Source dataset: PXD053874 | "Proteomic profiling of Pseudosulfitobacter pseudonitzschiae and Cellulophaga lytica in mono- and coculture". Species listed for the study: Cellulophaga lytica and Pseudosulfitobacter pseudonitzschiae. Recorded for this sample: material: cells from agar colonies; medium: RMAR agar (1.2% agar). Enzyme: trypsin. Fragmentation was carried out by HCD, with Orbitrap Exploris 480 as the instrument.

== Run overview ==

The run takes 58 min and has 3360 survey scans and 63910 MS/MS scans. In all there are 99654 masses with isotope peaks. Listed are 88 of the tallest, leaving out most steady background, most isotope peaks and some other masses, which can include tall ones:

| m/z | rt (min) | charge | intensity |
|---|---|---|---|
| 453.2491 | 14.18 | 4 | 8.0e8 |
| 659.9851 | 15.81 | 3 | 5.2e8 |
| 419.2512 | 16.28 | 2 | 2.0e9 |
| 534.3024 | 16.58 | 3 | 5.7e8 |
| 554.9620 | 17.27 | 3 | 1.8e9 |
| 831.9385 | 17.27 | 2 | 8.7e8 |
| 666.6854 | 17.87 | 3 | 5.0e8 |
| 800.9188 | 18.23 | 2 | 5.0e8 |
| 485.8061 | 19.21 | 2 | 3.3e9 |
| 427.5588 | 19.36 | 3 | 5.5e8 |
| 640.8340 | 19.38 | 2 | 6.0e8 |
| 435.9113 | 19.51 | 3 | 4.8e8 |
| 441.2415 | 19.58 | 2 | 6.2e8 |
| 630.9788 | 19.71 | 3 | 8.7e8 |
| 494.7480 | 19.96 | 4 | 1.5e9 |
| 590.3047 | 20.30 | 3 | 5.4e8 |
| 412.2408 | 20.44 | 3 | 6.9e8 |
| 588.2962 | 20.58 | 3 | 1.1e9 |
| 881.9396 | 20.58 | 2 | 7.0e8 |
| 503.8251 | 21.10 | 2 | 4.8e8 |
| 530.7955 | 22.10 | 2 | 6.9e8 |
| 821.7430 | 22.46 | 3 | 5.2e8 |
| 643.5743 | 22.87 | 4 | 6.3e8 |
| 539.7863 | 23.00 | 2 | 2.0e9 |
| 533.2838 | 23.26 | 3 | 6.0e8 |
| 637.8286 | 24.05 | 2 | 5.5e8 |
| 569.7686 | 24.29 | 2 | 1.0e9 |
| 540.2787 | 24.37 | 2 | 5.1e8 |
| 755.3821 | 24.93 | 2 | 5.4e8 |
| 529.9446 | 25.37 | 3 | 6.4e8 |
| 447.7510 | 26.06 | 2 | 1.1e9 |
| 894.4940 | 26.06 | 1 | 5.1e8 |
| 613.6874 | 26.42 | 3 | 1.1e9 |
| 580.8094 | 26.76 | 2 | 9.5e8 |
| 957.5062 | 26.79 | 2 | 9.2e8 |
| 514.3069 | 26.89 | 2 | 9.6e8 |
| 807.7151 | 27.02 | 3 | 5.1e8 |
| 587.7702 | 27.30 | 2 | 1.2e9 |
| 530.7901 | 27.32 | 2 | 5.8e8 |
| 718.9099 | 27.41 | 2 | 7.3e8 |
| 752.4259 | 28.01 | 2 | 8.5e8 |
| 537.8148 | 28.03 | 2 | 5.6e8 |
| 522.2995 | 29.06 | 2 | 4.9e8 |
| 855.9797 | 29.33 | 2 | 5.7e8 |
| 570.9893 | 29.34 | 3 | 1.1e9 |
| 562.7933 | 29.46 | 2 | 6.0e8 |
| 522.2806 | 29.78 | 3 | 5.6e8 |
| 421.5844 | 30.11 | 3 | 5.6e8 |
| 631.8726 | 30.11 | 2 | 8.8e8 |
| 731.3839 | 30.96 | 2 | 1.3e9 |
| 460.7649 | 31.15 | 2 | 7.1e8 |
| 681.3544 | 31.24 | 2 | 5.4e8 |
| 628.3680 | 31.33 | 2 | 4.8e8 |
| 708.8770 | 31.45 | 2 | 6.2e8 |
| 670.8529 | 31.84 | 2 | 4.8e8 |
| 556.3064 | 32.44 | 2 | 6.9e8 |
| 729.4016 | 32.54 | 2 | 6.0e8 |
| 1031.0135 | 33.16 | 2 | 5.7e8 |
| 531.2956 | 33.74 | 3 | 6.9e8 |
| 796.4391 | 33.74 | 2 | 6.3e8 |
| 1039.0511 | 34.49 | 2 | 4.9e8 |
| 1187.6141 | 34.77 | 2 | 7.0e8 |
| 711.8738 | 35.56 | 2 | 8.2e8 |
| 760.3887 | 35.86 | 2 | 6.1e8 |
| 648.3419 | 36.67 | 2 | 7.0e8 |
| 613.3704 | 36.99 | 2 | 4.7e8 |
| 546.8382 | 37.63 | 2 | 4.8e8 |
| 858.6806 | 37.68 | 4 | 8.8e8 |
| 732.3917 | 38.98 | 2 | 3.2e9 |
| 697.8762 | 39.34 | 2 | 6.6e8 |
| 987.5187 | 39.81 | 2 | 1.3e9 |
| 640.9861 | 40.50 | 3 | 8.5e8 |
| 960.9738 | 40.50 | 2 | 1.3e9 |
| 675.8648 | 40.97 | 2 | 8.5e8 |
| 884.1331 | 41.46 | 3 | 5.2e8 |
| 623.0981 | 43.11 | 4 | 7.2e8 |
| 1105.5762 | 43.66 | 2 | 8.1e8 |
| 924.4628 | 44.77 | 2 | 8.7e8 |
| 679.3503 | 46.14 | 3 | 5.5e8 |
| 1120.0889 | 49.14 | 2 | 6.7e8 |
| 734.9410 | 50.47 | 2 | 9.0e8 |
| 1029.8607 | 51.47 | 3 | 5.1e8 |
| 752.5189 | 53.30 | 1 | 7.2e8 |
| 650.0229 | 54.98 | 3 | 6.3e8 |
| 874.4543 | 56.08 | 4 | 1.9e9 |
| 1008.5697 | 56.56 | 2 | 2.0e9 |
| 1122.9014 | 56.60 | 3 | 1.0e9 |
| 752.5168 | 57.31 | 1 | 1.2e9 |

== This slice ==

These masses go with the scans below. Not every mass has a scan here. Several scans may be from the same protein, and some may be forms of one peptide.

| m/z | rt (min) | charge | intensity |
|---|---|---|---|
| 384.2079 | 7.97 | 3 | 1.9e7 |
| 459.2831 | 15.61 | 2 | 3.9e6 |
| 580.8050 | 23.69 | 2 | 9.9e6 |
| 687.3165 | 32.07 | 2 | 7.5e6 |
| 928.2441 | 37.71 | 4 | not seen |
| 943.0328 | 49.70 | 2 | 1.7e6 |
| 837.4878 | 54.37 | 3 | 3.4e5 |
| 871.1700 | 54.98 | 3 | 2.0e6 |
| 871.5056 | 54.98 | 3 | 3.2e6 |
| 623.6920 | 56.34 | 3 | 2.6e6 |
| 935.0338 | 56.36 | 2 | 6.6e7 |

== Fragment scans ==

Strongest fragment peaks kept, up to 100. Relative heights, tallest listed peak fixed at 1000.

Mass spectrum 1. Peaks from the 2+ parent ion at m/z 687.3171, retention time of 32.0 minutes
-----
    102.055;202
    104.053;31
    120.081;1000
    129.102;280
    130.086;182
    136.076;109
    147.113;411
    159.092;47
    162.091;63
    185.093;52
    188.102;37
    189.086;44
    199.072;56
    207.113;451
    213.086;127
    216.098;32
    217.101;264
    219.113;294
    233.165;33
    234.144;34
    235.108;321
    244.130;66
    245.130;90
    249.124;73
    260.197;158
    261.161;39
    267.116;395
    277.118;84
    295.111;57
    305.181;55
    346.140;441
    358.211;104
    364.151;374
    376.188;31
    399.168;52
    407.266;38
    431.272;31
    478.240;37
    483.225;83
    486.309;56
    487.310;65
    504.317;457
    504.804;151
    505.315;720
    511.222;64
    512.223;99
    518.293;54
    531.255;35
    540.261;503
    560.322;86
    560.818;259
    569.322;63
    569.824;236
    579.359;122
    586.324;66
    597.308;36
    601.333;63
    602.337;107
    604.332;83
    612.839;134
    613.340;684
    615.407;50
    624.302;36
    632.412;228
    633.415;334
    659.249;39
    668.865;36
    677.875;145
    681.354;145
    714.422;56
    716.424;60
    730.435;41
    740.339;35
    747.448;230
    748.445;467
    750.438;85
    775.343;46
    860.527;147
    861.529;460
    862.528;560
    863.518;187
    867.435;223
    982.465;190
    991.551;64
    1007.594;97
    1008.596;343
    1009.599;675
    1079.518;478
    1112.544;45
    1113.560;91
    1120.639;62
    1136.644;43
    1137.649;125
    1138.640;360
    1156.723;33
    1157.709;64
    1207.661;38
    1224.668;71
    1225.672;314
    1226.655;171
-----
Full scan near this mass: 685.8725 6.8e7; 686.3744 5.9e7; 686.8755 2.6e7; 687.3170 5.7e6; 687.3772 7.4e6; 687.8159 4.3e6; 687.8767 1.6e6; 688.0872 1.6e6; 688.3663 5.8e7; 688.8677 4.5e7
Peak identities: Imm-M 104.053, y1-H2O 129.102, y1-NH3 130.086, Imm-Y 136.076, y1 147.113, Imm-W 159.092, y2 234.144, a2 267.116, b2 295.111, y3 305.181, y8-NH3²⁺ 483.225, y5 518.293, y9-H2O²⁺ 531.255, y9²⁺ 540.261, y6 681.354, y7 867.435, y8 982.465, y9 1079.518
Candidate: YMPDWYNVASK - 0.99
Likely interfering peptide: FSEFLDKPFLK/2 at m/z 685.87, with b2 235.108, y2 260.197, b3 364.151, y3 407.266, y4 504.317, b4 511.222, b5 624.302, y5 632.412, y7 860.527, y8 1007.594

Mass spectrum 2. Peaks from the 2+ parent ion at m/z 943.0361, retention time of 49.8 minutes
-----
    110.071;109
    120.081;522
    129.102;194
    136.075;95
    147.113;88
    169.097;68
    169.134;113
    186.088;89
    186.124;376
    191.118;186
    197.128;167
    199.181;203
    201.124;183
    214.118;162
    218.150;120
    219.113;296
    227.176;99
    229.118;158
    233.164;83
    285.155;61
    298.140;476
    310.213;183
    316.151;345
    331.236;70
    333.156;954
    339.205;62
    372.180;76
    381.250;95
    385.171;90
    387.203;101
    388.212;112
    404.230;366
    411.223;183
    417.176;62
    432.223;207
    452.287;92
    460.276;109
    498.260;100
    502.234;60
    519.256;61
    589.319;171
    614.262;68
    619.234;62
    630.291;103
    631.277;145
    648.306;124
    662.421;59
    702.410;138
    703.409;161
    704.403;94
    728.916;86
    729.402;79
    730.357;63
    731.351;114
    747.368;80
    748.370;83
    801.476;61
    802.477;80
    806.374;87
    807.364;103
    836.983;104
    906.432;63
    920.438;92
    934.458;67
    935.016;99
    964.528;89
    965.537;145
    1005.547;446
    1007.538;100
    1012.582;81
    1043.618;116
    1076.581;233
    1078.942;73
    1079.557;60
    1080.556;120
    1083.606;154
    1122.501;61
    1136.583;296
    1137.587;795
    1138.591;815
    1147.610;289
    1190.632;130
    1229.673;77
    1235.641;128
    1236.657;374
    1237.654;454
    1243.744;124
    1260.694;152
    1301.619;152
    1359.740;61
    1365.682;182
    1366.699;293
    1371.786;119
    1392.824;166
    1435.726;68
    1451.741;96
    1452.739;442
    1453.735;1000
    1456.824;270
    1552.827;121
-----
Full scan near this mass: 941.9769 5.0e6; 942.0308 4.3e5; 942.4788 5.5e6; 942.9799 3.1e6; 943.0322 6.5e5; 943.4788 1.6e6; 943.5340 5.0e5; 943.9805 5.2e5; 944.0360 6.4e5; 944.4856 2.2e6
Peak identities: Imm-F 120.081, y1-H2O 129.102, y1 147.113, a2 201.124, b2 229.118, b3-H2O 298.140, b3 316.151, b4-H2O 411.223, y14²⁺ 728.916, y9 1005.547, y10-CH4SO 1012.582, y10 1076.581, y11 1147.610, y12 1260.694, y14-CH4SO 1392.824, y14 1456.824
Candidate: DLSLPVIAAPM(ox)FLISGPK - 0.99
Likely interfering peptide: FANVSEVGDYVLEEIAK/2 at m/z 941.98, with y2 218.150, b2 219.113, y3 331.236, b3 333.156, b4 432.223, y4 460.276, b5 519.256, y5 589.319, b7 747.368, y7 801.476, y9 1079.557, y10 1136.583

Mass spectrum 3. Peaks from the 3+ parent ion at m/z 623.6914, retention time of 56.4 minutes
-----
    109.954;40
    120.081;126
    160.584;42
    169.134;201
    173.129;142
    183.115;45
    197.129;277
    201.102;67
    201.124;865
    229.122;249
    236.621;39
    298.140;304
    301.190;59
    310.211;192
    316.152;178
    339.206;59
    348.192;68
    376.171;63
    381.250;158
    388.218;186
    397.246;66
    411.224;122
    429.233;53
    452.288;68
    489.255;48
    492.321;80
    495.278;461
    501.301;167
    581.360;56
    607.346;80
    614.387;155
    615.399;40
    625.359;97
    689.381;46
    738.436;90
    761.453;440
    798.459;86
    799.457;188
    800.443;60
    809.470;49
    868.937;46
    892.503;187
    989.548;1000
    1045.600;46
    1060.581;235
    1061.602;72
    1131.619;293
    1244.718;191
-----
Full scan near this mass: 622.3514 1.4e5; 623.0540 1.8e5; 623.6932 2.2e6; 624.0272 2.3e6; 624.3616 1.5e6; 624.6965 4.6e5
Compared with scan 2, the neutral mass is about 16.01 Da lighter. The peaks in common include that scan's b2 and b3. Shifted by that mass: that scan's y9 to 989.548, y10 to 1060.581, y11 to 1131.619.
Peak identities: Imm-F 120.081, int(PV-CO) 169.134, int(PV) 197.129, a2 201.124, b2 229.122, b3-H2O 298.140, y3 301.190, int(LPV) 310.211, b3 316.152, int(PMF) 376.171, int(PVIA) 381.250, y4 388.218, int(SLPV) 397.246, b4-H2O 411.224, b4 429.233, int(PVIAA) 452.288, int(PMFL) 489.255, y9²⁺ 495.278, y5 501.301, b6-H2O 607.346, y6 614.387, b6 625.359, b7 738.436, y7 761.453, b8 809.470, y8 892.503, y9 989.548, y10 1060.581, y11 1131.619, y12 1244.718
Candidate: DLSLPVIAAPMFLISGPK - 0.99

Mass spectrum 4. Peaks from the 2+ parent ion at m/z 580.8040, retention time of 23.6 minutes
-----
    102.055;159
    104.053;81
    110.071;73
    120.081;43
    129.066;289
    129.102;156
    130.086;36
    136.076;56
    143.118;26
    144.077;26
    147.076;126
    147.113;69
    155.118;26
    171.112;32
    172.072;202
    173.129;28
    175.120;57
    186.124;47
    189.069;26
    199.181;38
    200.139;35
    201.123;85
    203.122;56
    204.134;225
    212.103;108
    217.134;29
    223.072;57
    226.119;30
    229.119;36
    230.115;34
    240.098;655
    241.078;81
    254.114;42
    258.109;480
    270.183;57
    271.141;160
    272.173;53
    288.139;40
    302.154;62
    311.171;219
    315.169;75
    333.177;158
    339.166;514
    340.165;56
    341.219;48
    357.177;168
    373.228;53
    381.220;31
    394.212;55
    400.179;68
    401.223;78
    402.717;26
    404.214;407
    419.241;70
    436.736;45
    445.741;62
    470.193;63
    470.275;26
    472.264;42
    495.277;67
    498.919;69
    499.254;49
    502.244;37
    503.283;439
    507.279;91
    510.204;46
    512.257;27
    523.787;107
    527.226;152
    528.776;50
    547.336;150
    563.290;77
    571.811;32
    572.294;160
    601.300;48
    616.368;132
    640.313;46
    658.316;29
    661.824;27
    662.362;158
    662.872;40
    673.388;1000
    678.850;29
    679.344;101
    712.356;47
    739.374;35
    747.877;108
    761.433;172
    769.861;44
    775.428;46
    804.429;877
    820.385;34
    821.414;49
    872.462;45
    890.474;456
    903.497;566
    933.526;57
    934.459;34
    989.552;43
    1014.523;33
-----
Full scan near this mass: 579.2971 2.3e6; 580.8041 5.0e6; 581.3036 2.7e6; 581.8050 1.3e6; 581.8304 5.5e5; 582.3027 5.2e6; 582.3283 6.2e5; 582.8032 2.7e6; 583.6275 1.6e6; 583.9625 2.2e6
Peak identities: a1 102.055, Imm-M 104.053, y1-H2O 129.102, y1-NH3 130.086, int(GI-CO) 143.118, y1 147.113, int(GI) 171.112, y2-H2O 186.124, int(MG) 189.069, y2 204.134, a2 230.115, b2-H2O 240.098, b2 258.109, int(GIV) 270.183, int(VMG) 288.139, int(MGI) 302.154, y3-H2O 315.169, y3 333.177, b3-H2O 339.166, int(GIVA) 341.219, b3 357.177, int(VMGI) 401.223, y8²⁺ 402.717, y4 404.214, y5 503.283, y10-H2O²⁺ 507.279, b5-H2O 527.226, p-NH3²⁺ 572.294, y6 616.368, b6-H2O 640.313, b6 658.316, y7 673.388, b7-H2O 739.374, y8 804.429, y9 903.497, y10-NH3 1014.523
Candidate: EQVMGIVAEGK - 0.99

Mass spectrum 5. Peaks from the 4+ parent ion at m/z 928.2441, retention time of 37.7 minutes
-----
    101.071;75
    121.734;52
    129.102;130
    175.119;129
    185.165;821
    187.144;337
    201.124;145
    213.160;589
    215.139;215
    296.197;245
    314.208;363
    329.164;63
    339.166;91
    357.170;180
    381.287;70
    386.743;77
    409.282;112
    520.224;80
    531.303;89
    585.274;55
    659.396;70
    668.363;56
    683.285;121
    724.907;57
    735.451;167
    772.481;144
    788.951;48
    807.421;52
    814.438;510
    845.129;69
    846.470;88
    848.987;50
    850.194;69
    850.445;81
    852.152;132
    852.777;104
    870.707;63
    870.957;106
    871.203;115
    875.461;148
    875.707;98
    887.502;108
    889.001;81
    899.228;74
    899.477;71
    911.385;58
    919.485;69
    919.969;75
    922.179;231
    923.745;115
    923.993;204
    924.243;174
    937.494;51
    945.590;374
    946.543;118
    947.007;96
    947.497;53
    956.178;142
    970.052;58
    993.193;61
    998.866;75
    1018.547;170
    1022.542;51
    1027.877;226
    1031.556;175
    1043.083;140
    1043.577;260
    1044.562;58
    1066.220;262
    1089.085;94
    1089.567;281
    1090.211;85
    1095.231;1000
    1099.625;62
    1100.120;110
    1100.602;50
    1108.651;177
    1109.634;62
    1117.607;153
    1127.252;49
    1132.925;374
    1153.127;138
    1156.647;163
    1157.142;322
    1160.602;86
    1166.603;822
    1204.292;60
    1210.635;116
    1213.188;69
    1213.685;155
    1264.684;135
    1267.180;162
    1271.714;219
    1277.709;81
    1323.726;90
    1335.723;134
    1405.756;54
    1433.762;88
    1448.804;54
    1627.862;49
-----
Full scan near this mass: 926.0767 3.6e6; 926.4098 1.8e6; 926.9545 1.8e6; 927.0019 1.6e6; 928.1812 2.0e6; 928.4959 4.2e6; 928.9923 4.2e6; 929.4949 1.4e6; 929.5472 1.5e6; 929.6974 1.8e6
Peak identities: no ion series assigned
Candidate: no reliable match

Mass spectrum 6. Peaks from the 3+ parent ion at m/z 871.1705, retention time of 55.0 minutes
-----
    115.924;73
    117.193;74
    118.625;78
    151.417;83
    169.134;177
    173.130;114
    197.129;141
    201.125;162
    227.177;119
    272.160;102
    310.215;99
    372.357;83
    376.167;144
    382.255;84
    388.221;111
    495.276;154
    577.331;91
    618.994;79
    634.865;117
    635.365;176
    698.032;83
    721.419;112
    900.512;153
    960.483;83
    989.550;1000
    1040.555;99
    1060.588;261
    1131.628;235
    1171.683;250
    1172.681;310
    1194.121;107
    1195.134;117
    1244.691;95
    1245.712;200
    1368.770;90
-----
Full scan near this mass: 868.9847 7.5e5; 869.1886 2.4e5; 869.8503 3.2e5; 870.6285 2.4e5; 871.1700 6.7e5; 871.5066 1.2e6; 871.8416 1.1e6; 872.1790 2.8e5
Compared with scan 3, this peptide measures about 742.44 Da heavier. The peaks in common include scan 3's y4, y9, y9²⁺, y10, y11 and y12. Moved by the same mass: scan 3's b4 to 1171.683 (b11 here).
Peak identities: int(PV-CO) 169.134, a2 173.130, int(PV) 197.129, b2 201.125, int(LI) 227.177, b3 272.160, int(LPV) 310.215, int(PMF) 376.167, y4 388.221, y9²⁺ 495.276, b11-H2O²⁺ 577.331, b12²⁺ 634.865, b12²⁺+i 635.365, y9 989.550, y10 1060.588, y11 1131.628, b11 1171.683, b11+i 1172.681, y12 1244.691
Candidate: TVAPFVKDLSLPVIAAPMFLISGPK - 0.90

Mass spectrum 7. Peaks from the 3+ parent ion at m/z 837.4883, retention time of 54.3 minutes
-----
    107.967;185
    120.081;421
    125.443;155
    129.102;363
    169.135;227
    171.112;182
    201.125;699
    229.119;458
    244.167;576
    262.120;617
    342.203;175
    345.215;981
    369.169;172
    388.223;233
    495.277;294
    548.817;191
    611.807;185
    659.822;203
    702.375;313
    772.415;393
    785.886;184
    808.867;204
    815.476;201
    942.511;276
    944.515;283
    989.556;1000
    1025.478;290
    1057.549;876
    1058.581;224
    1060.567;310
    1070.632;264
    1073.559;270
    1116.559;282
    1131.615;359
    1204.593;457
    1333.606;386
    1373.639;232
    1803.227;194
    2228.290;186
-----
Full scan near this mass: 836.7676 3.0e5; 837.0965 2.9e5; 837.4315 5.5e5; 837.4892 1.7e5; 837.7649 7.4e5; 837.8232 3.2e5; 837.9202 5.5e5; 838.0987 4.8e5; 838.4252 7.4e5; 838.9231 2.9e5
Against scan 6, this peptide measures about 101.05 Da lighter. Recurring here: scan 6's y4, y9, y9²⁺, y10 and y11. Moved by the same mass: scan 6's b3 to 171.112 (b2 here), b11 to 1070.632 (b10 here).
Peak identities: Imm-F 120.081, y1-H2O 129.102, b2 171.112, y2 244.167, y4 388.223, y9²⁺ 495.277, y9 989.556, y10 1060.567, b10 1070.632, y11 1131.615
Candidate: VAPFVKDLSLPVIAAPMFLISGPK - 0.90

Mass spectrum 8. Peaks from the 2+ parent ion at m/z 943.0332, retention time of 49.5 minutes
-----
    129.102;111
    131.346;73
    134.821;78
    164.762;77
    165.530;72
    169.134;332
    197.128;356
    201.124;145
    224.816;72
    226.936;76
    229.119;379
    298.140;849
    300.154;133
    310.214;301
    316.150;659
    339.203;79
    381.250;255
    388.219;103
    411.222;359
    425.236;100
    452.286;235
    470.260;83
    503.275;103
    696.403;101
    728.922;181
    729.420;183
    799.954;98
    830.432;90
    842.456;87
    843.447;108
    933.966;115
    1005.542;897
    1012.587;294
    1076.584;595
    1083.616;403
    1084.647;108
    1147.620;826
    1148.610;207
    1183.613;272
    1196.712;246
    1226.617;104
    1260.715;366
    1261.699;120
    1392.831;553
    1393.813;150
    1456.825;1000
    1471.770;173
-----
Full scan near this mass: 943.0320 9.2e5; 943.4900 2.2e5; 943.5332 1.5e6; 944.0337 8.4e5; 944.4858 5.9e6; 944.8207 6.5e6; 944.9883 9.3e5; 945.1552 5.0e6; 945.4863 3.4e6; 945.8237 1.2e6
The same precursor as scan 2 and at about the same time. The peaks in common include that scan's b2, b3, y9, y10, y11, y12, y14 and y14²⁺.
Peak identities: y1-H2O 129.102, int(PV-CO) 169.134, int(PV) 197.128, a2 201.124, b2 229.119, b3-H2O 298.140, int(LPV) 310.214, b3 316.150, int(PVIA) 381.250, y4 388.219, b4-H2O 411.222, int(PVIAA) 452.286, y9²⁺ 503.275, y14²⁺ 728.922, y14²⁺+i 729.420, y9 1005.542, y10-CH4SO 1012.587, y10 1076.584, y11-CH4SO 1083.616, y11 1147.620, y12-CH4SO 1196.712, y12 1260.715, y14-CH4SO 1392.831, y14 1456.825
Candidate: DLSLPVIAAPM(ox)FLISGPK - 0.90

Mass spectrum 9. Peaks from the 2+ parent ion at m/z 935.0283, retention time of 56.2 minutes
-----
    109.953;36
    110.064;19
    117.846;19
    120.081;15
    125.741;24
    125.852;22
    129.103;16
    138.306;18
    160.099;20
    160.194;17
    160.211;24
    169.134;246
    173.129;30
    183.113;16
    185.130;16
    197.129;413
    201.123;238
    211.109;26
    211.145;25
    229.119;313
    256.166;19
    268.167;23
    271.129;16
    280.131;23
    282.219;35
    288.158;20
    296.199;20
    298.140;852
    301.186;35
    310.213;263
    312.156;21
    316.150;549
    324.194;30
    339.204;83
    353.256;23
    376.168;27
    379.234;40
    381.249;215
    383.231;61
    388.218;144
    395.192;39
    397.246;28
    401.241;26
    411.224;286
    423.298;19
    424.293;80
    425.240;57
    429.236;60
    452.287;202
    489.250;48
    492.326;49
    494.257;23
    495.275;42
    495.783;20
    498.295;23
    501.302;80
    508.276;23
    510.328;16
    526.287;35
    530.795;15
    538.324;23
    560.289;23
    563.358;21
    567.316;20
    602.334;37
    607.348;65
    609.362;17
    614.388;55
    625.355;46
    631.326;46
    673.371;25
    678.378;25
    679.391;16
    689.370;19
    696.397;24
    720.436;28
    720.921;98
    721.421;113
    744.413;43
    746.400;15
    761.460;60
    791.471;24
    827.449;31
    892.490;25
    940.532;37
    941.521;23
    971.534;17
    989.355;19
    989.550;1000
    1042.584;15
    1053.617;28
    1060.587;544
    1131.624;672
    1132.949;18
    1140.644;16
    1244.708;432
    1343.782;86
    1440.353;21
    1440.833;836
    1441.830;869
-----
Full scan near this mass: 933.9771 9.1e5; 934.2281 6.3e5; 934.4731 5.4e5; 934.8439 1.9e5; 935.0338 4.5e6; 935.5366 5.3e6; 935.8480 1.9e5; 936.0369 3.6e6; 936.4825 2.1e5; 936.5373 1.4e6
Same neutral mass as scan 3, in a different charge state and at about the same time. The peaks in common include that scan's y6, y7, y8, y9, y9²⁺, y10, y11 and y12.
Peak identities: Imm-F 120.081, y1-H2O 129.103, int(PV-CO) 169.134, int(IA) 185.130, int(PV) 197.129, a2 201.123, b2-H2O 211.109, int(LP) 211.145, b2 229.119, int(IAA) 256.166, a3 288.158, b3-H2O 298.140, y3 301.186, int(LPV) 310.213, b3 316.150, int(PMF) 376.168, int(PVIA) 381.249, y4 388.218, int(SLPV) 397.246, a4 401.241, b4-H2O 411.224, int(LPVI) 423.298, b4 429.236, int(PVIAA) 452.287, int(PMFL) 489.250, y9²⁺ 495.275, a5 498.295, y5 501.302, b5-H2O 508.276, b5 526.287, y10²⁺ 530.795, int(PMFLI) 602.334, b6-H2O 607.348, y6 614.388, b6 625.355, int(PMFLIS) 689.370, b7-H2O 720.436, y14²⁺ 720.921, y14²⁺+i 721.421, y7 761.460, b8-H2O 791.471, y8 892.490, y9-H2O 971.534, y9 989.550, y10-H2O 1042.584, y10 1060.587, y11 1131.624, y12 1244.708, y13 1343.782, y14 1440.833, y14+i 1441.830
Candidate: DLSLPVIAAPMFLISGPK - 0.90

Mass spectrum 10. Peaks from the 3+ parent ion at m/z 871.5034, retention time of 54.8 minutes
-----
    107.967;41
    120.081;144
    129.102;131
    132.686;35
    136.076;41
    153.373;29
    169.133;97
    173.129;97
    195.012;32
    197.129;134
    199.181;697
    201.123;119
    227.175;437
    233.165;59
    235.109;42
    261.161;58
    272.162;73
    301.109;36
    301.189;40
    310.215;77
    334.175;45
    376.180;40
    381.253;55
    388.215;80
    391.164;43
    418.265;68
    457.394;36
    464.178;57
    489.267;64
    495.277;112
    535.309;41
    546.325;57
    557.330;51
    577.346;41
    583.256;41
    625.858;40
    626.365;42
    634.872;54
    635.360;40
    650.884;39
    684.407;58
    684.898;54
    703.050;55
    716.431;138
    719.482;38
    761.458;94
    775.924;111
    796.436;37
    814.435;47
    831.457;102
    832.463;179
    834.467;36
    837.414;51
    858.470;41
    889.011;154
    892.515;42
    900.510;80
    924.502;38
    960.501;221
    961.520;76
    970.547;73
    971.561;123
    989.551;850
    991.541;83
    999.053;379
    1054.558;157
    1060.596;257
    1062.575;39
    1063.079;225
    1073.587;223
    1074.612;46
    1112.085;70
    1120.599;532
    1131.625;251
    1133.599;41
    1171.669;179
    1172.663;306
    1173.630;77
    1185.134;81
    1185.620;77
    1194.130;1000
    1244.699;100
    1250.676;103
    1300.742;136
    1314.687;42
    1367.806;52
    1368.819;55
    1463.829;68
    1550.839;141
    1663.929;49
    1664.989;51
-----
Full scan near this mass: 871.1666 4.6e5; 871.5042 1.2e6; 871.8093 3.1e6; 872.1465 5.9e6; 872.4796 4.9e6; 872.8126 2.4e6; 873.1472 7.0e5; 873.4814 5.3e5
Peak identities: Imm-F 120.081, y1-H2O 129.102, a2 173.129, b2 201.123, b3 272.162, y3 301.189, int(LPV) 310.215, int(PVIA) 381.253, y4 388.215, y9²⁺ 495.277, b12-H2O²⁺ 625.858, b12-NH3²⁺ 626.365, b12²⁺ 634.872, b13²⁺ 684.407, y7 761.458, b8 858.470, b9 971.561, y9 989.551, y10 1060.596, y11 1131.625, b11 1171.669, b11+i 1172.663, y12 1244.699, b13 1367.806, b13+i 1368.819, b14-NH3 1463.829
Candidate: TVAPFVKDLSLPVIAAPMFLISGPK as its M+1 isotope - 0.99

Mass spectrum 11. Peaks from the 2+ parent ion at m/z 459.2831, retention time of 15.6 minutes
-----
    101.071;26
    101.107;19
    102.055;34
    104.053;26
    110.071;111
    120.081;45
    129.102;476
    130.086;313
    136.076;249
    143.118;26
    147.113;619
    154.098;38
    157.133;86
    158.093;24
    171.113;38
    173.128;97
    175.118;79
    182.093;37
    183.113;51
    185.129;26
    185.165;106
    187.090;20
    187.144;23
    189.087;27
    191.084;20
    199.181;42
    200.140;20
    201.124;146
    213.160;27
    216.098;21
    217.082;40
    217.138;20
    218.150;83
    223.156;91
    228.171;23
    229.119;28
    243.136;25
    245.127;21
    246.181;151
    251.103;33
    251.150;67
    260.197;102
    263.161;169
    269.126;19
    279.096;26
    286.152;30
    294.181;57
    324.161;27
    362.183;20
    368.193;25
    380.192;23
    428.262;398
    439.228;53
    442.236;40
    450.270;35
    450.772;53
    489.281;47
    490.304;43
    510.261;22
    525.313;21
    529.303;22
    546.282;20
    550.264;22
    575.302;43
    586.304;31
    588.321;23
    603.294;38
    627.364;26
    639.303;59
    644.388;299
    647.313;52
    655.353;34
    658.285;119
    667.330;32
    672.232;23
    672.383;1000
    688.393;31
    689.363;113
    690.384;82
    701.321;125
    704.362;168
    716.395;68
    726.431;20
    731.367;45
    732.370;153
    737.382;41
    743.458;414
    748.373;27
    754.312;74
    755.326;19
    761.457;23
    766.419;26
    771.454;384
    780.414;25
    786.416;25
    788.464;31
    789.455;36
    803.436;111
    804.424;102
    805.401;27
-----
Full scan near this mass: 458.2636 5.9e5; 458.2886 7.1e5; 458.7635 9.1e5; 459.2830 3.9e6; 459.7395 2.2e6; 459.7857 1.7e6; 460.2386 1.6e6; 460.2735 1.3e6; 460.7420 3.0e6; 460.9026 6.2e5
Peak identities: Imm-K 101.107, Imm-F 120.081, y1-H2O 129.102, y1-NH3 130.086, int(VA-CO) 143.118, y1 147.113, int(VA) 171.113, int(TV-CO) 173.128, int(TV-H2O) 183.113, int(TV) 201.124, y2-H2O 228.171, int(PF) 245.127, y2 246.181, b5²⁺ 263.161, b4 428.262, p-NH3²⁺ 450.772, y4 490.304, b5 525.313, a6 644.388, b6-NH3 655.353, b6 672.383, a7 743.458, y7 761.457, b7 771.454
Candidate: RTVAPFVK - 0.99

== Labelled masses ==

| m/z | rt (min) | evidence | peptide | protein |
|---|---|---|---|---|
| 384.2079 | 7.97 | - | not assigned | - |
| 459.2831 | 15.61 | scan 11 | RTVAPFVK | 2-nitropropane dioxygenase NPD (F0RET3) |
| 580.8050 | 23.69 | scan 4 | EQVMGIVAEGK | Peptidase S54, rhomboid domain protein (F0RH53) |
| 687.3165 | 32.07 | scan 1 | YMPDWYNVASK | Peptidase S54, rhomboid domain protein (F0RH53) |
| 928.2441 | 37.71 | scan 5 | not assigned | - |
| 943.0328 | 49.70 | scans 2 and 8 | DLSLPVIAAPM(ox)FLISGPK | 2-nitropropane dioxygenase NPD (F0RET3) |
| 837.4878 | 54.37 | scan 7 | VAPFVKDLSLPVIAAPMFLISGPK | 2-nitropropane dioxygenase NPD (F0RET3) |
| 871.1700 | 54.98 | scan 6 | TVAPFVKDLSLPVIAAPMFLISGPK | 2-nitropropane dioxygenase NPD (F0RET3) |
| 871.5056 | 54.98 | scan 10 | TVAPFVKDLSLPVIAAPMFLISGPK as its M+1 isotope | 2-nitropropane dioxygenase NPD (F0RET3) |
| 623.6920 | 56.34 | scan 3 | DLSLPVIAAPMFLISGPK | 2-nitropropane dioxygenase NPD (F0RET3) |
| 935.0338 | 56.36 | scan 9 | DLSLPVIAAPMFLISGPK | 2-nitropropane dioxygenase NPD (F0RET3) |

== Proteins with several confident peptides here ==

- Scans 1 and 4: 2 peptides of Peptidase S54, rhomboid domain protein (Celly_0256, F0RH53). These scans cover residues 122-143 of its 247 residues.
- Scans 2, 3, 6, 7, 8, 9, 10 and 11: 4 peptides of 2-nitropropane dioxygenase NPD (Celly_1059, F0RET3). These scans cover residues 2-27 of its 324 residues.